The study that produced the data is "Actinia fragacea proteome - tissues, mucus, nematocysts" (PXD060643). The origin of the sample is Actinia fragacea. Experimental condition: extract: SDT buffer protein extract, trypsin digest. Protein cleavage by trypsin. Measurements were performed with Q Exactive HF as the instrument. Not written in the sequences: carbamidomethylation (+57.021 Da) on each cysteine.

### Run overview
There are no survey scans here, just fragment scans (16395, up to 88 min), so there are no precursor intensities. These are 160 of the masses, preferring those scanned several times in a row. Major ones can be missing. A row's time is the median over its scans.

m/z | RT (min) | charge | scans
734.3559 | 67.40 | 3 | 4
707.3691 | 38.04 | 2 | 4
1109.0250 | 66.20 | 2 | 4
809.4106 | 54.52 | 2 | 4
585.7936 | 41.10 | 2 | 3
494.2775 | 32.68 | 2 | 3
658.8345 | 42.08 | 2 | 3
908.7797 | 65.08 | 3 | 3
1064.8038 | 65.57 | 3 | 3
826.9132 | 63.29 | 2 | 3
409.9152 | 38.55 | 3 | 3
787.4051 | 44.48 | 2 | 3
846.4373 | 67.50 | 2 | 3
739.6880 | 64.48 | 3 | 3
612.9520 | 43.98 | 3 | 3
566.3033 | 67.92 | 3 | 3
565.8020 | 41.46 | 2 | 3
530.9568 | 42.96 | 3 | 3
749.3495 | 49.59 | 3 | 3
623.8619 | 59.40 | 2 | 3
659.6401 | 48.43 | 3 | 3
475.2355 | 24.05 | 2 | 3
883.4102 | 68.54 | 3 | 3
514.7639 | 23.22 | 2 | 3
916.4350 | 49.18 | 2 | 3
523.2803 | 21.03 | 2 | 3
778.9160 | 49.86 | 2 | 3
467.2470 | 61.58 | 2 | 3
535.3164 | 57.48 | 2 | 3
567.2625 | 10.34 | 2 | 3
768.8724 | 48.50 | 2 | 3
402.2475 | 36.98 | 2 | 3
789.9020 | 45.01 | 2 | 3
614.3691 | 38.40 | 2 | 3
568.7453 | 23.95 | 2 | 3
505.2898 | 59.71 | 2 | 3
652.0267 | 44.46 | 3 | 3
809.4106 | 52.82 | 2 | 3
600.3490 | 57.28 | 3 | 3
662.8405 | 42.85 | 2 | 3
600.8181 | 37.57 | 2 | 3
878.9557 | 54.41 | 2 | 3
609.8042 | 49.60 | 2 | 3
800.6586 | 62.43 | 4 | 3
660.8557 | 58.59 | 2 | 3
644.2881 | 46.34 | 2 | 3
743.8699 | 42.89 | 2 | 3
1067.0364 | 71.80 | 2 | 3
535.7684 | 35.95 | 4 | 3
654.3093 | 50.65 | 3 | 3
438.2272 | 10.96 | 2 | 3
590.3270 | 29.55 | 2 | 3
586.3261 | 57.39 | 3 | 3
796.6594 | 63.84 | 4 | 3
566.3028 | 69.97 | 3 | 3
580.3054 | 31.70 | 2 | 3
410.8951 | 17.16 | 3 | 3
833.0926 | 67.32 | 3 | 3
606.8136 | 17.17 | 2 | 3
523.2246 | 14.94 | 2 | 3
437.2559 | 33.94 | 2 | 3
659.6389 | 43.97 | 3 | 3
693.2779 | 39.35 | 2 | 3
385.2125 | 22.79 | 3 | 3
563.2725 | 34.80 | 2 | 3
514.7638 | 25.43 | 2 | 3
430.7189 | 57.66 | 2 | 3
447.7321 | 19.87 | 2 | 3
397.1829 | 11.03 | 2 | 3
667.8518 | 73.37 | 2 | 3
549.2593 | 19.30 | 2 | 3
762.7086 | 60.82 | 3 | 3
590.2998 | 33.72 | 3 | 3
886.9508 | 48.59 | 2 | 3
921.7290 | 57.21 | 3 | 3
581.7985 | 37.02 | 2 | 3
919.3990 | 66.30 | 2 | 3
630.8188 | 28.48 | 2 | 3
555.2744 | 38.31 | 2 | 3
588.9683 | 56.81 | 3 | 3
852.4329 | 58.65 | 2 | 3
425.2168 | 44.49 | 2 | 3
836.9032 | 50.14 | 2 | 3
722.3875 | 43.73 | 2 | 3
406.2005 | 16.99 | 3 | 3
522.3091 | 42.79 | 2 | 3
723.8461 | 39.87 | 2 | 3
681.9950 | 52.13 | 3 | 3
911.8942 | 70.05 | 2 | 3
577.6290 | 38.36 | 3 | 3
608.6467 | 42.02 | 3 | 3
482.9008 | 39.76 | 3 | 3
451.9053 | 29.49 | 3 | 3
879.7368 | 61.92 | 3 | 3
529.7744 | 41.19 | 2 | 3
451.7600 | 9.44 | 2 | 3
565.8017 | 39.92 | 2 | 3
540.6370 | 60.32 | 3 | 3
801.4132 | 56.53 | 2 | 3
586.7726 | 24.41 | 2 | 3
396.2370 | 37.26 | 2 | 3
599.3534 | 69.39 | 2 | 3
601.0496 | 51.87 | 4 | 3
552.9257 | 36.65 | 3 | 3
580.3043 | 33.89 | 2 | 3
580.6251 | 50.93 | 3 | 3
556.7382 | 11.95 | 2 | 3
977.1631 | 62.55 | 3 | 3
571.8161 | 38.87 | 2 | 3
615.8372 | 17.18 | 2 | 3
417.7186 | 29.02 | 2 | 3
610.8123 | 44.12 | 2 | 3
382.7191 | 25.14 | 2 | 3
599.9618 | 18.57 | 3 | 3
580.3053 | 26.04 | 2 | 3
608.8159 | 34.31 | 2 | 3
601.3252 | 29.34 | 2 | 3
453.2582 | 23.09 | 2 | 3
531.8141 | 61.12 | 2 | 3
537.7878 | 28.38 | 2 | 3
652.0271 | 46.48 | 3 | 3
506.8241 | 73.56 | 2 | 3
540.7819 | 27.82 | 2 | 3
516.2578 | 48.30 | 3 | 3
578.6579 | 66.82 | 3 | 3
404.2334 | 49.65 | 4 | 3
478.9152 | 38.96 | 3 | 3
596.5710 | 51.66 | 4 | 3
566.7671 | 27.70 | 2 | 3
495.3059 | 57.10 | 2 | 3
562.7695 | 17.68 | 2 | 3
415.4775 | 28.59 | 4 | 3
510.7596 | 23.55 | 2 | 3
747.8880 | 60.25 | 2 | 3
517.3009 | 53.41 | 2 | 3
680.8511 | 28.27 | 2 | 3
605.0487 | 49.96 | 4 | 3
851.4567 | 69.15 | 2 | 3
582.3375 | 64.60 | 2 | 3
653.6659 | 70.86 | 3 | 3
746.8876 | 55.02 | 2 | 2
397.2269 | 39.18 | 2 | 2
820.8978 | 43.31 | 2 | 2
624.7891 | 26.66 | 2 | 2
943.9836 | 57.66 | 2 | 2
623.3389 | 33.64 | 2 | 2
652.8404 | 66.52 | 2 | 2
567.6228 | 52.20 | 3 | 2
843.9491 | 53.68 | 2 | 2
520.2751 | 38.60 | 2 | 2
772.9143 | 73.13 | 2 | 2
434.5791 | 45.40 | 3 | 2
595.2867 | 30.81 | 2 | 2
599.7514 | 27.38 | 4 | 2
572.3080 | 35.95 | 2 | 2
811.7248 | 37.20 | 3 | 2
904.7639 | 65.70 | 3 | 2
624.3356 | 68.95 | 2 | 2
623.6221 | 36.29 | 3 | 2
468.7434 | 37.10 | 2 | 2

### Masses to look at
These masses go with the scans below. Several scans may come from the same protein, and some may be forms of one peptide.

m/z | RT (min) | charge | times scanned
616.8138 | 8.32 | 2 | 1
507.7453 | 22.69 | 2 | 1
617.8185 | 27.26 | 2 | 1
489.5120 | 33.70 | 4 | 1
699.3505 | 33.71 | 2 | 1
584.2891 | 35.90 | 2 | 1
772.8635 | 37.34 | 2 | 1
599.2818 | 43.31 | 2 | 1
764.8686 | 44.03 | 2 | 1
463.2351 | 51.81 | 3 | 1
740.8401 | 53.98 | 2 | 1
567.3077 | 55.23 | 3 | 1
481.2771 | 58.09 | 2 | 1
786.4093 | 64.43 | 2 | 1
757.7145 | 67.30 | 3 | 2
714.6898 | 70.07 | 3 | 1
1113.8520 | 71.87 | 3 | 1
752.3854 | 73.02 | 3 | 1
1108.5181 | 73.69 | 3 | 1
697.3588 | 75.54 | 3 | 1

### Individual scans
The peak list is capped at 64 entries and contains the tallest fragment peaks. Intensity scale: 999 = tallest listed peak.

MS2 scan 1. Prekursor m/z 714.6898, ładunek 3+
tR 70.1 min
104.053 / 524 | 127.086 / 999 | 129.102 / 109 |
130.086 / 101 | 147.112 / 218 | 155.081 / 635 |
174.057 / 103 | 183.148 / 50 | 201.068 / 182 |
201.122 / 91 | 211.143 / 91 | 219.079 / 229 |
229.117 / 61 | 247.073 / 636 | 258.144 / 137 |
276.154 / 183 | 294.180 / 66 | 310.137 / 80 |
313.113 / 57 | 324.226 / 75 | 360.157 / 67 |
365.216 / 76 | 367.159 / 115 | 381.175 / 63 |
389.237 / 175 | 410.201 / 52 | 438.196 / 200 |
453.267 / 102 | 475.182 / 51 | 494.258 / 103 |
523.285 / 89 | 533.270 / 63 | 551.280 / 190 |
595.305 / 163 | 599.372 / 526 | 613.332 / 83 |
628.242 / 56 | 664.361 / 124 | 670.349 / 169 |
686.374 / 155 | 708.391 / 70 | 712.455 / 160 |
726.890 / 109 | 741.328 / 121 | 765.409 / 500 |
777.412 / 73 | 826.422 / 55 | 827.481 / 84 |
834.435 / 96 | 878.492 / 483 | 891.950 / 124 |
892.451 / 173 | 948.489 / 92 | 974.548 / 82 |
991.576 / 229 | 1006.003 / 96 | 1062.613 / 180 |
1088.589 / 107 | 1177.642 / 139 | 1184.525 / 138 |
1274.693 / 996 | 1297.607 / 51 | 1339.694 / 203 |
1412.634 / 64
Rank 1: MDLDNTIGGHNFDIPLLEK - 99%
From: Uncharacterized protein LOC116296688 (LOC116296688, A0A6P8HZ90, Actinia tenebrosa)
Ion assignments: {"147.112": "y1", "276.154": "y2", "389.237": "y3", "599.372": "y5", "712.455": "y6", "827.481": "y7", "974.548": "y8", "1088.589": "y9", "613.332": "y10++", "1339.694": "y12", "670.349": "y12++", "726.890": "y13++", "777.412": "y14++", "834.435": "y15++", "891.950": "y16++", "948.489": "y17++", "1006.003": "y18++", "247.073": "b2", "360.157": "b3", "475.182": "b4", "129.102": "y1-H2O", "130.086": "y1-NH3", "258.144": "y2-H2O", "219.079": "a2", "324.226": "internal IPL", "453.267": "internal PLLE", "104.053": "immonium M", "892.451": "y16++ M+1"}

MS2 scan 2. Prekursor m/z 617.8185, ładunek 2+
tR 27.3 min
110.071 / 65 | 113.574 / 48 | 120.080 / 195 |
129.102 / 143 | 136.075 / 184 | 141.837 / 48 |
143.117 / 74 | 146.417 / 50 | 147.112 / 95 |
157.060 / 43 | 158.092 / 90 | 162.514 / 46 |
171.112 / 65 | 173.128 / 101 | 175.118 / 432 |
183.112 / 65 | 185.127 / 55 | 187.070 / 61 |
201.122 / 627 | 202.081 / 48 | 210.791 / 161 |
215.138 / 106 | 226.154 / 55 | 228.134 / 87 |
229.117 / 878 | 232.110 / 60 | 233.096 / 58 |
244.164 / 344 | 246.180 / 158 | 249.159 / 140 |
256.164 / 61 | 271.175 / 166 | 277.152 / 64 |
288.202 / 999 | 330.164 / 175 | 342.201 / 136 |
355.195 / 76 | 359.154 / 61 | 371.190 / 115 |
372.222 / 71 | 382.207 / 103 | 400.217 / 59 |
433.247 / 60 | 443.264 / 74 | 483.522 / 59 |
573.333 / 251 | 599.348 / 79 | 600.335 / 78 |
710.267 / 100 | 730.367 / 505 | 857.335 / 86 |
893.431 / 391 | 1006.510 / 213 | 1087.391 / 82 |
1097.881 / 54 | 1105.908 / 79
Rank 1: VELYGTEAQPK - 99%
From: Uncharacterized protein LOC116296688 (LOC116296688, A0A6P8HZ90, Actinia tenebrosa)
Ion assignments: {"147.112": "y1", "244.164": "y2", "372.222": "y3", "443.264": "y4", "730.367": "y7", "893.431": "y8", "1006.510": "y9", "229.117": "b2", "342.201": "b3", "129.102": "y1-H2O", "226.154": "y2-H2O", "355.195": "y3-NH3", "201.122": "a2", "249.159": "internal LY-CO", "277.152": "internal LY", "359.154": "internal GTEA", "136.075": "immonium Y"}

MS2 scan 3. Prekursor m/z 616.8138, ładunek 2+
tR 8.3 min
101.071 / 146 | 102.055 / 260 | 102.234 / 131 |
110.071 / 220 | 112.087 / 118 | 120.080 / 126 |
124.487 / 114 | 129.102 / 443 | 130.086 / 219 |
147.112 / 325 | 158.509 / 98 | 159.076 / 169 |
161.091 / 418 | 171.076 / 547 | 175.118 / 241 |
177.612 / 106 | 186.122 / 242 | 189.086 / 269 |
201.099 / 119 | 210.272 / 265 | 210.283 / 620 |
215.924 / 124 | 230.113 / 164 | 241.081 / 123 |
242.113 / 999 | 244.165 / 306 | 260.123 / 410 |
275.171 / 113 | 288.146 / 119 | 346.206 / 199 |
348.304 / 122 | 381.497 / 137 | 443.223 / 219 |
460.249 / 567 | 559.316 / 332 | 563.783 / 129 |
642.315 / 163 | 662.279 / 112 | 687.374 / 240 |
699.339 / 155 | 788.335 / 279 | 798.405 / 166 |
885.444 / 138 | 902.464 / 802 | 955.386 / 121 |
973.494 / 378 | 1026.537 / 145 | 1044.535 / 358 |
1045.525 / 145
Rank 1: TSAASQQVNAQK - 99%
From: Uncharacterized protein LOC116296688 (LOC116296688, A0A6P8HZ90, Actinia tenebrosa)
Ion assignments: {"147.112": "y1", "275.171": "y2", "346.206": "y3", "460.249": "y4", "559.316": "y5", "687.374": "y6", "902.464": "y8", "973.494": "y9", "1044.535": "y10", "189.086": "b2", "260.123": "b3", "129.102": "y1-H2O", "130.086": "y1-NH3", "443.223": "y4-NH3", "798.405": "y7-NH3", "885.444": "y8-NH3", "171.076": "b2-H2O", "242.113": "b3-H2O", "161.091": "a2", "159.076": "internal SA", "230.113": "internal SAA", "101.071": "immonium Q"}

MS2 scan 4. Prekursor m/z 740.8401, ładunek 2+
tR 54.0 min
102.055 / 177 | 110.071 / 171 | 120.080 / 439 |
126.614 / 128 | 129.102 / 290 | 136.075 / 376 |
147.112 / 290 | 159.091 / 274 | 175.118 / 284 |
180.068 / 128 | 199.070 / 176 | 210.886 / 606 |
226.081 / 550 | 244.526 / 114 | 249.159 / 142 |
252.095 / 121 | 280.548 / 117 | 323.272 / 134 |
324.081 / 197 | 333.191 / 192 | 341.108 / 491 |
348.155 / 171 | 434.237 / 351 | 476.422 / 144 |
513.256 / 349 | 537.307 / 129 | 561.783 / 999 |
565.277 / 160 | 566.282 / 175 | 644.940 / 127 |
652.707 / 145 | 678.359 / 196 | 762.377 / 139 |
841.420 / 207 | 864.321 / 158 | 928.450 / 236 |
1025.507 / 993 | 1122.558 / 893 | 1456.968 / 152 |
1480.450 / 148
Rank 1: ENDPPSYIMTWK - 99%
From: FK506-binding protein 5-like (LOC116290839, A0A6P8HFQ2, Actinia tenebrosa)
Ion assignments: {"147.112": "y1", "333.191": "y2", "434.237": "y3", "565.277": "y4", "678.359": "y5", "841.420": "y6", "928.450": "y7", "1025.507": "y8", "513.256": "y8++", "1122.558": "y9", "561.783": "y9++", "129.102": "y1-H2O", "226.081": "b2-H2O", "341.108": "b3-H2O", "102.055": "a1", "348.155": "internal PSY", "136.075": "immonium Y", "159.091": "immonium W"}

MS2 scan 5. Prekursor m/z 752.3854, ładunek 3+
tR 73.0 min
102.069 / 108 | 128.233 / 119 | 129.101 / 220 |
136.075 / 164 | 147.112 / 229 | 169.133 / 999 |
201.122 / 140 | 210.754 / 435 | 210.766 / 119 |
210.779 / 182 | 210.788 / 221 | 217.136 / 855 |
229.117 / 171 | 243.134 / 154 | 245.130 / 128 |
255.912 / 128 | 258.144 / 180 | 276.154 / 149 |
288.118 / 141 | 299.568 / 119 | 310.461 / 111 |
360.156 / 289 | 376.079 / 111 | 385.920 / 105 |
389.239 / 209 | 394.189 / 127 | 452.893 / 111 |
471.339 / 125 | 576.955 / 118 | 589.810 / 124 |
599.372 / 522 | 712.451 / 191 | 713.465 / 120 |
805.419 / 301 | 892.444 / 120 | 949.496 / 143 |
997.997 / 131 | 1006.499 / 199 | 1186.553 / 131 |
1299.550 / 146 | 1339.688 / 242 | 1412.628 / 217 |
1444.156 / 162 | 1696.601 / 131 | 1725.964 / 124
Compared with scan 1, the neutral mass is about 113.09 Da heavier. The peaks in common include scan 1's y1, y2, y3, y5, y6 and y12. Shifted by that mass: scan 1's b2 to 360.156 (b3 here).
Rank 1: IMDLDNTIGGHNFDIPLLEK - 90%
From: Uncharacterized protein LOC116296688 (LOC116296688, A0A6P8HZ90, Actinia tenebrosa)
Ion assignments: {"147.112": "y1", "276.154": "y2", "389.239": "y3", "599.372": "y5", "712.451": "y6", "1339.688": "y12", "245.130": "b2", "360.156": "b3", "129.101": "y1-H2O", "258.144": "y2-H2O", "217.136": "a2"}

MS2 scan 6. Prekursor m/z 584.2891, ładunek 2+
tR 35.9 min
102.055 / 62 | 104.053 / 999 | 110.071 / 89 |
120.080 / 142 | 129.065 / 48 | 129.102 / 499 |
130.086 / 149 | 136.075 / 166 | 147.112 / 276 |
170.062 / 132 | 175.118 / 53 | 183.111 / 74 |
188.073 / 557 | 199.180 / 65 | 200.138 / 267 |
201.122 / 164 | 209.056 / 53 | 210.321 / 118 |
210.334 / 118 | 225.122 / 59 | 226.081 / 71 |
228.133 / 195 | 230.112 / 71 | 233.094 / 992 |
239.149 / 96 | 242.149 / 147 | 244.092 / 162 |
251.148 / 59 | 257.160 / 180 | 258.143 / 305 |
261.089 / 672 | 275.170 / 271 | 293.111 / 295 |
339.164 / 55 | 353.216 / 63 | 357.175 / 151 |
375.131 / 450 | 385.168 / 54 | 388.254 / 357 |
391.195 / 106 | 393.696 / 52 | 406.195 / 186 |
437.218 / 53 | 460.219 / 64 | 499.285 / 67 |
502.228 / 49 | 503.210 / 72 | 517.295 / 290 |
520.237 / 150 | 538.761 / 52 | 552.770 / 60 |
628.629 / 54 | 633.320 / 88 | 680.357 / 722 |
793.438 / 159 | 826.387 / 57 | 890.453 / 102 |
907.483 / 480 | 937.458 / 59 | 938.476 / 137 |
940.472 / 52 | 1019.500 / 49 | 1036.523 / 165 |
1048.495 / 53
Rank 1: MENIYELQK - 99%
From: a variant or close relative of Uncharacterized protein LOC116296688 (LOC116296688, A0A6P8HZ90, Actinia tenebrosa)
Ion assignments: {"147.112": "y1", "275.170": "y2", "388.254": "y3", "517.295": "y4", "680.357": "y5", "793.438": "y6", "907.483": "y7", "1036.523": "y8", "261.089": "b2", "375.131": "b3", "129.102": "y1-H2O", "130.086": "y1-NH3", "257.160": "y2-H2O", "258.143": "y2-NH3", "499.285": "y4-H2O", "890.453": "y7-NH3", "1019.500": "y8-NH3", "233.094": "a2", "200.138": "internal NI-CO", "226.081": "internal EN-H2O", "228.133": "internal NI", "242.149": "internal LQ", "244.092": "internal EN", "293.111": "internal YE", "339.164": "internal ENI-H2O", "357.175": "internal ENI", "391.195": "internal NIY", "406.195": "internal IYE", "520.237": "internal ENIY", "102.055": "immonium E", "104.053": "immonium M", "136.075": "immonium Y"}

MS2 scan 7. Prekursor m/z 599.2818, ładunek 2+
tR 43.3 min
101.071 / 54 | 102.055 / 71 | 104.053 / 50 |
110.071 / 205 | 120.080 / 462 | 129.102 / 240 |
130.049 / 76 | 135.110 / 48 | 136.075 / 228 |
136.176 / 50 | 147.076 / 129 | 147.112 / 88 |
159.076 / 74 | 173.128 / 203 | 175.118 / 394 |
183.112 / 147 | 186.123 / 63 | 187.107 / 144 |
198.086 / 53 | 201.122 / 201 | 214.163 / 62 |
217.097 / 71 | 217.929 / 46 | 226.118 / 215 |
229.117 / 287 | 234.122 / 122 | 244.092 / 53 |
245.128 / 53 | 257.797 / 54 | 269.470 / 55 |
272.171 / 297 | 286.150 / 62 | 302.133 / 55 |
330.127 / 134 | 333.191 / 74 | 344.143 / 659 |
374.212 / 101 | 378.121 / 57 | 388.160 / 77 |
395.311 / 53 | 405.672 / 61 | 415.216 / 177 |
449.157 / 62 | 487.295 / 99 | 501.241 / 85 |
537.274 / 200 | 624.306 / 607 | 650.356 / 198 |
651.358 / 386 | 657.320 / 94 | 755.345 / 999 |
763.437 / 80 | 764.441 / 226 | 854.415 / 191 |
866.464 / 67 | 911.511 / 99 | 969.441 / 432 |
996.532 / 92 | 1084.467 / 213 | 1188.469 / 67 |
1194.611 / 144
Rank 1: LDDVMSSFQR - 99%
From: Uncharacterized protein LOC116296688 (LOC116296688, A0A6P8HZ90, Actinia tenebrosa)
Ion assignments: {"175.118": "y1", "537.274": "y4", "624.306": "y5", "755.345": "y6", "854.415": "y7", "969.441": "y8", "1084.467": "y9", "229.117": "b2", "344.143": "b3", "286.150": "y2-NH3", "201.122": "a2", "330.127": "internal DDV", "101.071": "immonium Q", "104.053": "immonium M", "120.080": "immonium F"}

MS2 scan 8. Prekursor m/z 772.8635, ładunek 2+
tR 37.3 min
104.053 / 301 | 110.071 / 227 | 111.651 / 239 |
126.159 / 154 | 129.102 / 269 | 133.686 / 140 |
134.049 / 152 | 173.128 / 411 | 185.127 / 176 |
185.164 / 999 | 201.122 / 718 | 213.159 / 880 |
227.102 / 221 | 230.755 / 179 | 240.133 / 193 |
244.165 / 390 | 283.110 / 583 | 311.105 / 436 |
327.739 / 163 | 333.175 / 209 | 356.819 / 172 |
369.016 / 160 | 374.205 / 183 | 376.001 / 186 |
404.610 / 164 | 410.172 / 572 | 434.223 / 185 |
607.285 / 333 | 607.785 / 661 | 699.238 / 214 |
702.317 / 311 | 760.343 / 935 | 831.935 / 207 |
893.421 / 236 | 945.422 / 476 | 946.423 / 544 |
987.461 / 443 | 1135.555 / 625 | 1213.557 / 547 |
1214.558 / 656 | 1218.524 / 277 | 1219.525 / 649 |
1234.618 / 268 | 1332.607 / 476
Rank 1: M(+15.99)YVELYGTEAQPK - 90%
From: Uncharacterized protein LOC116296688 (LOC116296688, A0A6P8HZ90, Actinia tenebrosa)
Ion assignments: {"244.165": "y2", "893.421": "y8", "1135.555": "y10", "1234.618": "y11", "311.105": "b2", "410.172": "b3", "129.102": "y1-H2O", "283.110": "a2", "104.053": "immonium M"}

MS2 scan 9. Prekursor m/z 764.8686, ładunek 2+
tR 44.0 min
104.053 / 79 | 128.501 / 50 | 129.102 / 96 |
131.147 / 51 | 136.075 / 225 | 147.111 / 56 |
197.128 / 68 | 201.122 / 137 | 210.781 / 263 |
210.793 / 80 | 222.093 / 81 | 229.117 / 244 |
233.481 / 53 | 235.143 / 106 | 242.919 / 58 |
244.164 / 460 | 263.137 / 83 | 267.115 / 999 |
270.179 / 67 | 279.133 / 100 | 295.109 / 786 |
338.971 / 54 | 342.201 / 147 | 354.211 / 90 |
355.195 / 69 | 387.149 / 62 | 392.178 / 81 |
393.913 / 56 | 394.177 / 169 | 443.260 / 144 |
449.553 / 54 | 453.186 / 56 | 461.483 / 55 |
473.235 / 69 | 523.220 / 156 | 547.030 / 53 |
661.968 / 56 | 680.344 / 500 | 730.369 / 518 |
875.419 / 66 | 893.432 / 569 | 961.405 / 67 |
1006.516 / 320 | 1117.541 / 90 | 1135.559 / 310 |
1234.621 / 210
Against scan 8, the neutral mass is about 15.99 Da lighter. Recurring here: scan 8's y2, y8, y10 and y11. Moved by the same mass: that scan's b2 to 295.109, b3 to 394.177.
Rank 1: MYVELYGTEAQPK - 99%
From: Uncharacterized protein LOC116296688 (LOC116296688, A0A6P8HZ90, Actinia tenebrosa)
Ion assignments: {"147.111": "y1", "244.164": "y2", "443.260": "y4", "730.369": "y7", "893.432": "y8", "1006.516": "y9", "1135.559": "y10", "1234.621": "y11", "295.109": "b2", "394.177": "b3", "523.220": "b4", "129.102": "y1-H2O", "354.211": "y3-H2O", "355.195": "y3-NH3", "875.419": "y8-H2O", "1117.541": "y10-H2O", "267.115": "a2", "201.122": "internal VE-CO", "229.117": "internal VE", "235.143": "internal YV-CO", "263.137": "internal YV", "342.201": "internal VEL", "392.178": "internal YVE", "104.053": "immonium M", "136.075": "immonium Y"}

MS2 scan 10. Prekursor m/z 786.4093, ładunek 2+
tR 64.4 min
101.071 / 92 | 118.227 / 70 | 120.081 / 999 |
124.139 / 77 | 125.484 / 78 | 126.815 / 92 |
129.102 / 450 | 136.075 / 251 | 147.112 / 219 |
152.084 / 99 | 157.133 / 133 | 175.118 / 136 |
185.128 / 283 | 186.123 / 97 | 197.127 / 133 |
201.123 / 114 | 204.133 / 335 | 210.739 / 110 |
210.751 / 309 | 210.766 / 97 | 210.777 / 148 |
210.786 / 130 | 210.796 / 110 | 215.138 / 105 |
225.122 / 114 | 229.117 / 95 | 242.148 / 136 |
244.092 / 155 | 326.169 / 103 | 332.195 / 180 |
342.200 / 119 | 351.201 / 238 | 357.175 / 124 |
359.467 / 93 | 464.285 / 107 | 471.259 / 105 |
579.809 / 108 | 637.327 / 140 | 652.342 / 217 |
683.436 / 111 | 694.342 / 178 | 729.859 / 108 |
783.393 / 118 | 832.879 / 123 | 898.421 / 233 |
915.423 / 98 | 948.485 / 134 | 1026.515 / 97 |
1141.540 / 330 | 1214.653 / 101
Rank 1: LAFVDKDGFDIFGK - 99%
From: Uncharacterized protein LOC116296688 (LOC116296688, A0A6P8HZ90, Actinia tenebrosa)
Ion assignments: {"147.112": "y1", "204.133": "y2", "351.201": "y3", "464.285": "y4", "783.393": "y7", "898.421": "y8", "1026.515": "y9", "1141.540": "y10", "694.342": "y12++", "729.859": "y13++", "185.128": "b2", "332.195": "b3", "129.102": "y1-H2O", "186.123": "y2-H2O", "157.133": "a2", "201.123": "internal DI-CO", "229.117": "internal DI", "120.081": "immonium F"}

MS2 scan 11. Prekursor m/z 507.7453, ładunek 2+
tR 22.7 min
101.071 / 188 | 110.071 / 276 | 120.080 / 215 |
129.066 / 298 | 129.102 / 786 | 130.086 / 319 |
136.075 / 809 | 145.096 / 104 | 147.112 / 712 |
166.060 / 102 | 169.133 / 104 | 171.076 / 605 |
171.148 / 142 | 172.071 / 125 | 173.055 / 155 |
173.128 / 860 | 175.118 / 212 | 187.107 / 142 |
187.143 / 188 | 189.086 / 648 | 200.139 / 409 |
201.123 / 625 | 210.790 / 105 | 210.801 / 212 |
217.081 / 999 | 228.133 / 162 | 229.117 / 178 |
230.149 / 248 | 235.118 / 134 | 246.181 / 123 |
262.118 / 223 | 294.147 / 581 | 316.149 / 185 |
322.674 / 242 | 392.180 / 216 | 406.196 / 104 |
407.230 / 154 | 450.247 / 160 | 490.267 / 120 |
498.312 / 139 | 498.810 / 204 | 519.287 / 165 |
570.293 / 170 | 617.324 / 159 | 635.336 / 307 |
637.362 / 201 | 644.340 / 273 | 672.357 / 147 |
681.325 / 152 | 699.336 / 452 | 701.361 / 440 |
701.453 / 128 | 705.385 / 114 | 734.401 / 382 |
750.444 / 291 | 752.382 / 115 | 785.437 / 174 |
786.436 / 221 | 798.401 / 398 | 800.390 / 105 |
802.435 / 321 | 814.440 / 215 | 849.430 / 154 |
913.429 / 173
Rank 1: TDVEYIM(+15.99)K - 99%
From: Uncharacterized protein LOC116296688 (LOC116296688, A0A6P8HZ90, Actinia tenebrosa)
Ion assignments: {"147.112": "y1", "294.147": "y2", "407.230": "y3", "570.293": "y4", "699.336": "y5", "798.401": "y6", "913.429": "y7", "217.081": "b2", "316.149": "b3", "129.102": "y1-H2O", "130.086": "y1-NH3", "230.149": "y2-CH4SO", "635.336": "y5-CH4SO", "681.325": "y5-H2O", "734.401": "y6-CH4SO", "849.430": "y7-CH4SO", "189.086": "a2", "392.180": "internal VEY", "406.196": "internal EYI", "136.075": "immonium Y"}

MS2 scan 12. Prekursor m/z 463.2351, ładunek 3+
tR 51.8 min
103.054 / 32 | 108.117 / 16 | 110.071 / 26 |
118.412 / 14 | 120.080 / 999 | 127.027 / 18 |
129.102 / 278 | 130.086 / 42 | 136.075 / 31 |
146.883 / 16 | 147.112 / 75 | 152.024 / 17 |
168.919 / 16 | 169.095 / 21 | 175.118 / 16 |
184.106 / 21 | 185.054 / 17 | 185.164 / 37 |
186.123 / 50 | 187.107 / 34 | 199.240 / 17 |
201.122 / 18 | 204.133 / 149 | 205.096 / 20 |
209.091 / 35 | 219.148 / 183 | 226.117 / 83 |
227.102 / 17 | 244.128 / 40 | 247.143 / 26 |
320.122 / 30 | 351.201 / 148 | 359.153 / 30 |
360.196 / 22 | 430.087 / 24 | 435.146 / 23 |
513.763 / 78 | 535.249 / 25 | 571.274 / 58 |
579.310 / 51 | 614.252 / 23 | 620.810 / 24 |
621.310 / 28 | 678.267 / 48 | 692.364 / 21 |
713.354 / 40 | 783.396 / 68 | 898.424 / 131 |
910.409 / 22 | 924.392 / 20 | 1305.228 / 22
Against scan 10, the neutral mass is about 184.12 Da lighter. The peaks in common include scan 10's y1, y2, y3, y7 and y8.
Rank 1: FVDKDGFDIFGK - 99%
From: Uncharacterized protein LOC116296688 (LOC116296688, A0A6P8HZ90, Actinia tenebrosa)
Ion assignments: {"147.112": "y1", "204.133": "y2", "351.201": "y3", "579.310": "y5", "783.396": "y7", "898.424": "y8", "513.763": "y9++", "571.274": "y10++", "620.810": "y11++", "247.143": "b2", "129.102": "y1-H2O", "130.086": "y1-NH3", "186.123": "y2-H2O", "187.107": "y2-NH3", "219.148": "a2", "205.096": "internal GF", "244.128": "internal DK", "320.122": "internal DGF", "359.153": "internal DKD", "435.146": "internal DGFD", "120.080": "immonium F", "621.310": "y11++ M+1"}

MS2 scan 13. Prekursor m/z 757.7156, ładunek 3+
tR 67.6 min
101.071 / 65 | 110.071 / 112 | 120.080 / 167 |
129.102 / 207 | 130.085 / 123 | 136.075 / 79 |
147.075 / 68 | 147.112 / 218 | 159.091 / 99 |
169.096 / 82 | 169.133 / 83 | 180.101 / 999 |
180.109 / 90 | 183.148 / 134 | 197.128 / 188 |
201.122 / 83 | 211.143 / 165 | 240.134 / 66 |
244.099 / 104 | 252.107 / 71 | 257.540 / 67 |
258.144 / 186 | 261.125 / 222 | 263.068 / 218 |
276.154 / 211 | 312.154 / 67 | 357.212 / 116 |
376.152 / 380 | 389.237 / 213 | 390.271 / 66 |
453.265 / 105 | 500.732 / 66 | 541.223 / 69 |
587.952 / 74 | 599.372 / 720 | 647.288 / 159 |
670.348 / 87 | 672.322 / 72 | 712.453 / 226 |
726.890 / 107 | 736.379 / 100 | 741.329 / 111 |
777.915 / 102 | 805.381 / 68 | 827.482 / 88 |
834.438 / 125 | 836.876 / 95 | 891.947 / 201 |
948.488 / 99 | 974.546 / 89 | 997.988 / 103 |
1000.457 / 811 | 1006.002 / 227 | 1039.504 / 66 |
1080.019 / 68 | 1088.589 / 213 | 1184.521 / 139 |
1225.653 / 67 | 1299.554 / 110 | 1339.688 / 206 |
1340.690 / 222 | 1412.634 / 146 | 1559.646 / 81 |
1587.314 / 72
Against scan 5, this peptide measures about 15.99 Da heavier. Recurring here: scan 5's y1, y2, y3, y5, y6 and y12. Moved by the same mass: scan 5's b2 to 261.125, b3 to 376.152.
Rank 1: IM(+15.99)DLDNTIGGHNFDIPLLEK - 99%
From: Uncharacterized protein LOC116296688 (LOC116296688, A0A6P8HZ90, Actinia tenebrosa)
Ion assignments: {"147.112": "y1", "276.154": "y2", "389.237": "y3", "599.372": "y5", "712.453": "y6", "827.482": "y7", "974.546": "y8", "1088.589": "y9", "1225.653": "y10", "1339.688": "y12", "670.348": "y12++", "726.890": "y13++", "834.438": "y15++", "891.947": "y16++", "948.488": "y17++", "1006.002": "y18++", "261.125": "b2", "376.152": "b3", "836.876": "b15++", "129.102": "y1-H2O", "130.085": "y1-NH3", "258.144": "y2-H2O", "197.128": "b2-CH4SO", "312.154": "b3-CH4SO", "736.379": "prec-CH4SO+++", "183.148": "internal IP-CO", "211.143": "internal IP", "252.107": "internal HN", "263.068": "internal M(+15.99)D", "453.265": "internal PLLE", "110.071": "immonium H", "120.080": "immonium F", "1340.690": "y12 M+1"}

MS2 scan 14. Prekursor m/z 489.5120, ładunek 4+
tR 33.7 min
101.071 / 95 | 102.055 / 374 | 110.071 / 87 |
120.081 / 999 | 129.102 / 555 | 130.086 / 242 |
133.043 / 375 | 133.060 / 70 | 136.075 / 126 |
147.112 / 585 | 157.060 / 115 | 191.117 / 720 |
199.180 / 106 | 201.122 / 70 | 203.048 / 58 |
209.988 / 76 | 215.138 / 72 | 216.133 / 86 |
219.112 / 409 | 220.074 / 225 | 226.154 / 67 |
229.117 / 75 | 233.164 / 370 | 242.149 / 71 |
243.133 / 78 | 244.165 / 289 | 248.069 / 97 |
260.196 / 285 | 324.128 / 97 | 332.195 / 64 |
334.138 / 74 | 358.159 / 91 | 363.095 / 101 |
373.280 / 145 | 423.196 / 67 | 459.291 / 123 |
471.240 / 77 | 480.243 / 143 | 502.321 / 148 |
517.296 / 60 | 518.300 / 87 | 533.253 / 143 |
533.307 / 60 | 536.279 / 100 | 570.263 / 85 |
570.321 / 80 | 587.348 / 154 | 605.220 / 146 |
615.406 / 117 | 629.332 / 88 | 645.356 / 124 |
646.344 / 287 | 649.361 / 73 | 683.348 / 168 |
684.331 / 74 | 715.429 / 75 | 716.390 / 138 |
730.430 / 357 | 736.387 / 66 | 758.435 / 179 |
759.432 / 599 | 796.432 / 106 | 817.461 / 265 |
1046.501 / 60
Rank 1: unknown

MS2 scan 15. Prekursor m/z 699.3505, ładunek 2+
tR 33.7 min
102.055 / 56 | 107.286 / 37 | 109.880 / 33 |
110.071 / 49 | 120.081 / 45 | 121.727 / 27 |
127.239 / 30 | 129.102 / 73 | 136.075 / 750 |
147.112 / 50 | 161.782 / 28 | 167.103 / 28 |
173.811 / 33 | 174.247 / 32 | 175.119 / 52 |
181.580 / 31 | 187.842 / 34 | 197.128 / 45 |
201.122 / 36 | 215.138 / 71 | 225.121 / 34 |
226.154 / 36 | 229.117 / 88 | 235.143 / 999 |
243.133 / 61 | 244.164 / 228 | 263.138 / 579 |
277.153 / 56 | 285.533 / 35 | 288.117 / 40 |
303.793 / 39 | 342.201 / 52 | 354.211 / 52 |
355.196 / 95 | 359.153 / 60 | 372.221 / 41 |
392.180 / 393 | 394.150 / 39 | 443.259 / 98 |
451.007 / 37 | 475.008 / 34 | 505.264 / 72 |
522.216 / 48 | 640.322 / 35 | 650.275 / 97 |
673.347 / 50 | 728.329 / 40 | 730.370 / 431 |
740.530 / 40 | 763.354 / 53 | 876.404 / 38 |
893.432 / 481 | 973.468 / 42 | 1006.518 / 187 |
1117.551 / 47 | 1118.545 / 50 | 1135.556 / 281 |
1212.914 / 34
Against scan 9, the neutral mass is about 131.04 Da lighter. Shared peaks include scan 9's y1, y2, y4, y7, y8, y9 and y10. Shifted by that mass: scan 9's b3 to 263.138 (b2 here), b4 to 392.180 (b3 here).
Rank 1: YVELYGTEAQPK - 99%
From: Uncharacterized protein LOC116296688 (LOC116296688, A0A6P8HZ90, Actinia tenebrosa)
Ion assignments: {"147.112": "y1", "244.164": "y2", "372.221": "y3", "443.259": "y4", "673.347": "y6", "730.370": "y7", "893.432": "y8", "1006.518": "y9", "1135.556": "y10", "263.138": "b2", "392.180": "b3", "505.264": "b4", "129.102": "y1-H2O", "226.154": "y2-H2O", "354.211": "y3-H2O", "355.196": "y3-NH3", "876.404": "y8-NH3", "1117.551": "y10-H2O", "235.143": "a2", "201.122": "internal VE-CO", "215.138": "internal EL-CO", "225.121": "internal EL-H2O", "229.117": "internal VE", "243.133": "internal EL", "277.153": "internal LY", "288.117": "internal GTE", "342.201": "internal VEL", "359.153": "internal GTEA", "102.055": "immonium E", "136.075": "immonium Y", "1118.545": "y10-H2O M+1"}

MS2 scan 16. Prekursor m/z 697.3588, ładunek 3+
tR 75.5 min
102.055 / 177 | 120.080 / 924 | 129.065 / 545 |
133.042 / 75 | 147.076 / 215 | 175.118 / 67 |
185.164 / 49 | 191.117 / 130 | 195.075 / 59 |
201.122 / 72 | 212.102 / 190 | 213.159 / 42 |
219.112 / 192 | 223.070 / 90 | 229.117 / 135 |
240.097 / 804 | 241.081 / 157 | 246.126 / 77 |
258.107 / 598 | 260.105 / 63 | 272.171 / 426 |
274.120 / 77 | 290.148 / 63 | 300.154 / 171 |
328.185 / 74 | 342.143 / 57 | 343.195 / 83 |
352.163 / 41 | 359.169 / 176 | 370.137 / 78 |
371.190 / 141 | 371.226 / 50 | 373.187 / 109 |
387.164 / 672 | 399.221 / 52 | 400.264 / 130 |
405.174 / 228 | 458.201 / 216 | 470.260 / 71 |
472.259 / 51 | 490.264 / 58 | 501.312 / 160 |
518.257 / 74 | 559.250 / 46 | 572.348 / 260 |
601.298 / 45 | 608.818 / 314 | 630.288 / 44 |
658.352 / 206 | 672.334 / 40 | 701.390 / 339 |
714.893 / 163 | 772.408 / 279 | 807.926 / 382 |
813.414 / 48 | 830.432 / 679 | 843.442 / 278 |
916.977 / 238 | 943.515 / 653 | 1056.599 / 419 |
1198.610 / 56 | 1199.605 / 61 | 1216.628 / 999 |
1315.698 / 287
Rank 1: EQFAADLVCLLEEATKPR - 99%
From: Uncharacterized protein LOC116296688 (LOC116296688, A0A6P8HZ90, Actinia tenebrosa)
Ion assignments: {"175.118": "y1", "272.171": "y2", "400.264": "y3", "501.312": "y4", "572.348": "y5", "701.390": "y6", "830.432": "y7", "943.515": "y8", "472.259": "y8++", "1056.599": "y9", "1216.628": "y10", "608.818": "y10++", "1315.698": "y11", "658.352": "y11++", "714.893": "y12++", "772.408": "y13++", "807.926": "y14++", "843.442": "y15++", "916.977": "y16++", "258.107": "b2", "405.174": "b3", "1198.610": "y10-H2O", "1199.605": "y10-NH3", "240.097": "b2-H2O", "241.081": "b2-NH3", "387.164": "b3-H2O", "458.201": "b4-H2O", "102.055": "a1", "185.164": "internal LV-CO", "191.117": "internal FA-CO", "201.122": "internal DL-CO", "213.159": "internal LV", "219.112": "internal FA", "229.117": "internal DL", "246.126": "internal CL-CO", "260.105": "internal VC", "274.120": "internal CL", "290.148": "internal FAA", "300.154": "internal ADL", "328.185": "internal DLV", "371.190": "internal AADL", "373.187": "internal LVC", "399.221": "internal ADLV", "120.080": "immonium F", "133.042": "immonium C(cam)"}

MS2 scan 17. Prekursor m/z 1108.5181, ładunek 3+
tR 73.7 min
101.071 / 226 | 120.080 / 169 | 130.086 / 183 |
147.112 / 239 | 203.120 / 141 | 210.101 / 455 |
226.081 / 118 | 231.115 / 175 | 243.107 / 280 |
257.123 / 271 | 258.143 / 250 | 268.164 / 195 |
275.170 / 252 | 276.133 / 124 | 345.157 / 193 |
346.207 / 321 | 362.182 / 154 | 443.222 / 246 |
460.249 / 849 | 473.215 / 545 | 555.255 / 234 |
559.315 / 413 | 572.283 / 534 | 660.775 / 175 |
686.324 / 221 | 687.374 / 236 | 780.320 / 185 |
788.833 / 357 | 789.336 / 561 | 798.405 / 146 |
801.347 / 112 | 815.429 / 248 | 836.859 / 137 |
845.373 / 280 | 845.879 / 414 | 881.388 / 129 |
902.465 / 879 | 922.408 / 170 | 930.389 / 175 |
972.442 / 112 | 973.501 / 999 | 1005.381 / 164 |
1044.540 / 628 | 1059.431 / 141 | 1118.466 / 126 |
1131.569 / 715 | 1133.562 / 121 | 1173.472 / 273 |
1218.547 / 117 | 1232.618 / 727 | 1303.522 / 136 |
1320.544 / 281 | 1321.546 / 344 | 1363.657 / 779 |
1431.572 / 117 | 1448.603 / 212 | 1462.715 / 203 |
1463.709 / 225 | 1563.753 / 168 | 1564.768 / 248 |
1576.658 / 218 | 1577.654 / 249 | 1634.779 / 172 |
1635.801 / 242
Relative to scan 3, this peptide measures about 2090.92 Da heavier. Recurring here: that scan's y2, y3, y4, y5, y6, y8, y9 and y10.
Rank 1: VMNQVNDEENFQQIATVMTSAASQQVNAQK - 90%
From: Uncharacterized protein LOC116296688 (LOC116296688, A0A6P8HZ90, Actinia tenebrosa)
Ion assignments: {"147.112": "y1", "275.170": "y2", "346.207": "y3", "460.249": "y4", "559.315": "y5", "687.374": "y6", "815.429": "y7", "902.465": "y8", "973.501": "y9", "1044.540": "y10", "1131.569": "y11", "1232.618": "y12", "1363.657": "y13", "1462.715": "y14", "231.115": "b2", "345.157": "b3", "473.215": "b4", "572.283": "b5", "686.324": "b6", "801.347": "b7", "930.389": "b8", "1059.431": "b9", "1173.472": "b10", "1320.544": "b11", "1448.603": "b12", "1576.658": "b13", "130.086": "y1-NH3", "258.143": "y2-NH3", "443.222": "y4-NH3", "798.405": "y7-NH3", "555.255": "b5-NH3", "1303.522": "b11-NH3", "1431.572": "b12-NH3", "203.120": "a2", "243.107": "internal NQ", "257.123": "internal QQ", "276.133": "internal FQ", "101.071": "immonium Q", "120.080": "immonium F", "1321.546": "b11 M+1", "1463.709": "y14 M+1", "1577.654": "b13 M+1"}

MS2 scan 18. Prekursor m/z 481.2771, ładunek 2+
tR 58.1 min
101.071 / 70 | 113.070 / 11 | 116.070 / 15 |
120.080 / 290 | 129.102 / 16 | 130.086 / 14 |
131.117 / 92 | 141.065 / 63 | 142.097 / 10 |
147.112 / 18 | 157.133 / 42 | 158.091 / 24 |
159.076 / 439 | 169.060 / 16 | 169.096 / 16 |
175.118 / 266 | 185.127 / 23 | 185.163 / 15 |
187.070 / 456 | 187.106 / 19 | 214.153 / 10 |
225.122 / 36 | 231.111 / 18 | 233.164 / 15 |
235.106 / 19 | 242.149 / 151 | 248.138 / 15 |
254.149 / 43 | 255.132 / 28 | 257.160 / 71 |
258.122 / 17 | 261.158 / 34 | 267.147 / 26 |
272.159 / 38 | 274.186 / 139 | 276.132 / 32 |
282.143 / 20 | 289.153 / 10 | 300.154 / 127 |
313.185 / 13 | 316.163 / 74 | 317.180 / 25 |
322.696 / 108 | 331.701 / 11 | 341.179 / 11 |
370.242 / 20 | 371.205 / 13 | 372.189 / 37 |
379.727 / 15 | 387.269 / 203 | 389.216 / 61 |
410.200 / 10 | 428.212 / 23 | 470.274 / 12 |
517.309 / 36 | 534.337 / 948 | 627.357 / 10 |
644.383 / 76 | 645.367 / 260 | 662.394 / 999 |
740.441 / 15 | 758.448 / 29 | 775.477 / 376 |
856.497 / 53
Rank 1: DALQFLVR - 99%
From: Uncharacterized protein LOC116296688 (LOC116296688, A0A6P8HZ90, Actinia tenebrosa)
Ion assignments: {"175.118": "y1", "274.186": "y2", "387.269": "y3", "534.337": "y4", "662.394": "y5", "331.701": "y5++", "775.477": "y6", "187.070": "b2", "300.154": "b3", "428.212": "b4", "158.091": "y1-NH3", "257.160": "y2-NH3", "370.242": "y3-NH3", "517.309": "y4-NH3", "645.367": "y5-NH3", "758.448": "y6-NH3", "379.727": "y6-NH3++", "169.060": "b2-H2O", "282.143": "b3-H2O", "410.200": "b4-H2O", "159.076": "a2", "272.159": "a3", "157.133": "internal AL-CO", "185.127": "internal AL", "214.153": "internal LQ-CO", "233.164": "internal FL-CO", "242.149": "internal LQ", "248.138": "internal QF-CO", "261.158": "internal FL", "276.132": "internal QF", "313.185": "internal ALQ", "389.216": "internal LQF", "101.071": "immonium Q", "120.080": "immonium F"}

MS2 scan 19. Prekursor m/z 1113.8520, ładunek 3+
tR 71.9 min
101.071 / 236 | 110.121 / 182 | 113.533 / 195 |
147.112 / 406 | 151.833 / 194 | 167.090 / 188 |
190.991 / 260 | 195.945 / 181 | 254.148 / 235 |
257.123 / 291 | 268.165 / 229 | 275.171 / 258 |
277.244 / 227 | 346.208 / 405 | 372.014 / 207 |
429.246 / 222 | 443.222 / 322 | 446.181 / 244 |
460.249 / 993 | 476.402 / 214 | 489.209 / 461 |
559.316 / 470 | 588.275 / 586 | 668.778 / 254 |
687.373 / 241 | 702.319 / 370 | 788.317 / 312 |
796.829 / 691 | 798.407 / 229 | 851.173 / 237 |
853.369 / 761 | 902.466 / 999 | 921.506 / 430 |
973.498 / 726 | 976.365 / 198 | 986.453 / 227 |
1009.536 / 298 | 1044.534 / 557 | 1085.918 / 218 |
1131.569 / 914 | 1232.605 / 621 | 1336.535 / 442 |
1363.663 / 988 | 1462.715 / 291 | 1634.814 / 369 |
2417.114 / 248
Relative to scan 17, this peptide measures about 16.00 Da heavier. Shared peaks include that scan's y6, y8, y9, y10, y11, y12, y13 and y14. Shifted by that mass: that scan's b4 to 489.209, b5 to 588.275, b6 to 702.319, b11 to 1336.535.
Rank 1: VM(+15.99)NQVNDEENFQQIATVMTSAASQQVNAQK - 90%
From: Uncharacterized protein LOC116296688 (LOC116296688, A0A6P8HZ90, Actinia tenebrosa)
Ion assignments: {"147.112": "y1", "275.171": "y2", "346.208": "y3", "460.249": "y4", "559.316": "y5", "687.373": "y6", "902.466": "y8", "973.498": "y9", "1044.534": "y10", "1131.569": "y11", "1232.605": "y12", "1363.663": "y13", "1462.715": "y14", "1634.814": "y16", "489.209": "b4", "588.275": "b5", "702.319": "b6", "1336.535": "b11", "443.222": "y4-NH3", "798.407": "y7-NH3", "257.123": "internal QQ", "101.071": "immonium Q"}

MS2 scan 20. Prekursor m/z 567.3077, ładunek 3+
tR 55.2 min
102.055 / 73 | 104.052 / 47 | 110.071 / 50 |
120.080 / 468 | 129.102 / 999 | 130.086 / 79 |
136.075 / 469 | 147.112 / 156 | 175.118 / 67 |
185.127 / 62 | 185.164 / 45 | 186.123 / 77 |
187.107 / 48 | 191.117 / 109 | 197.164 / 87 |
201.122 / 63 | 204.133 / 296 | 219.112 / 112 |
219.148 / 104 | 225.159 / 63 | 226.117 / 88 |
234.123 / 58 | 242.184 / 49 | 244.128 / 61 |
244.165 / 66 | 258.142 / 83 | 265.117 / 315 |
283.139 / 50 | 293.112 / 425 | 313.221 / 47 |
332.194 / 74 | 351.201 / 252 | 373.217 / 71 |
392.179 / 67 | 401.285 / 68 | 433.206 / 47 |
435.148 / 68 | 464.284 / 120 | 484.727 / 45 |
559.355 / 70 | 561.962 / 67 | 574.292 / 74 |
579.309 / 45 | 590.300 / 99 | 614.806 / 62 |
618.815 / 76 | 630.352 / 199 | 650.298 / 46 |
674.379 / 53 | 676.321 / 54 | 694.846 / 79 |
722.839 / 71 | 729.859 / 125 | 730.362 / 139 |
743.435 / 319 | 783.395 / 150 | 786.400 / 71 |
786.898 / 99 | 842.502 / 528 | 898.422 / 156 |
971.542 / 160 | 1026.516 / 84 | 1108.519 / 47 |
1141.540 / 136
Against scan 10, this peptide measures about 128.10 Da heavier. Shared peaks include scan 10's y2, y3, y4, y7, y8, y9, y10 and y13++. Shifted by that mass: scan 10's b2 to 313.221 (b3 here).
Rank 1: KLAFVDKDGFDIFGK - 99%
From: Uncharacterized protein LOC116296688 (LOC116296688, A0A6P8HZ90, Actinia tenebrosa)
Ion assignments: {"147.112": "y1", "204.133": "y2", "351.201": "y3", "464.284": "y4", "579.309": "y5", "783.395": "y7", "898.422": "y8", "1026.516": "y9", "1141.540": "y10", "729.859": "y13++", "786.400": "y14++", "242.184": "b2", "313.221": "b3", "559.355": "b5", "674.379": "b6", "618.815": "b11++", "129.102": "y1-H2O", "130.086": "y1-NH3", "186.123": "y2-H2O", "187.107": "y2-NH3", "225.159": "b2-NH3", "332.194": "internal LAF", "433.206": "internal AFVD", "435.148": "internal DGFD", "120.080": "immonium F", "730.362": "y13++ M+1", "786.898": "y14++ M+1"}

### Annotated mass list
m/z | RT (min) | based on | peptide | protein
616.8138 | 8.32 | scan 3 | TSAASQQVNAQK | Uncharacterized protein LOC116296688 (A0A6P8HZ90)
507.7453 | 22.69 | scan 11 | TDVEYIM(+15.99)K | Uncharacterized protein LOC116296688 (A0A6P8HZ90)
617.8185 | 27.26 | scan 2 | VELYGTEAQPK | Uncharacterized protein LOC116296688 (A0A6P8HZ90)
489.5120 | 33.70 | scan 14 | no label | -
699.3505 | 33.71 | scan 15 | YVELYGTEAQPK | Uncharacterized protein LOC116296688 (A0A6P8HZ90)
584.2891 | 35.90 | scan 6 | MENIYELQK | a variant or close relative of Uncharacterized protein LOC116296688 (A0A6P8HZ90)
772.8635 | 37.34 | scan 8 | M(+15.99)YVELYGTEAQPK | Uncharacterized protein LOC116296688 (A0A6P8HZ90)
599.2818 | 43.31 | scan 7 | LDDVMSSFQR | Uncharacterized protein LOC116296688 (A0A6P8HZ90)
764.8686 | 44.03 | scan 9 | MYVELYGTEAQPK | Uncharacterized protein LOC116296688 (A0A6P8HZ90)
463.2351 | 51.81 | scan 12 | FVDKDGFDIFGK | Uncharacterized protein LOC116296688 (A0A6P8HZ90)
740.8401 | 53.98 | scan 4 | ENDPPSYIMTWK | FK506-binding protein 5-like (A0A6P8HFQ2)
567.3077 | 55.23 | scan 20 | KLAFVDKDGFDIFGK | Uncharacterized protein LOC116296688 (A0A6P8HZ90)
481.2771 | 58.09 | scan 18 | DALQFLVR | Uncharacterized protein LOC116296688 (A0A6P8HZ90)
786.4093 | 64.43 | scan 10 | LAFVDKDGFDIFGK | Uncharacterized protein LOC116296688 (A0A6P8HZ90)
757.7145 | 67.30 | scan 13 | IM(+15.99)DLDNTIGGHNFDIPLLEK | Uncharacterized protein LOC116296688 (A0A6P8HZ90)
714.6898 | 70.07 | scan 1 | MDLDNTIGGHNFDIPLLEK | Uncharacterized protein LOC116296688 (A0A6P8HZ90)
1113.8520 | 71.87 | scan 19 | VM(+15.99)NQVNDEENFQQIATVMTSAASQQVNAQK | Uncharacterized protein LOC116296688 (A0A6P8HZ90)
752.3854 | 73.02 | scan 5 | IMDLDNTIGGHNFDIPLLEK | Uncharacterized protein LOC116296688 (A0A6P8HZ90)
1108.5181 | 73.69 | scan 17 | VMNQVNDEENFQQIATVMTSAASQQVNAQK | Uncharacterized protein LOC116296688 (A0A6P8HZ90)
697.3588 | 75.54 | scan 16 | EQFAADLVCLLEEATKPR | Uncharacterized protein LOC116296688 (A0A6P8HZ90)

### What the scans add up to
- Scans 1, 2, 3, 5, 6, 7, 8, 9, 10, 11, 12, 13, 15, 16, 17, 18, 19 and 20: 15 peptides of Uncharacterized protein LOC116296688 (LOC116296688, A0A6P8HZ90, Actinia tenebrosa) or of its close relatives.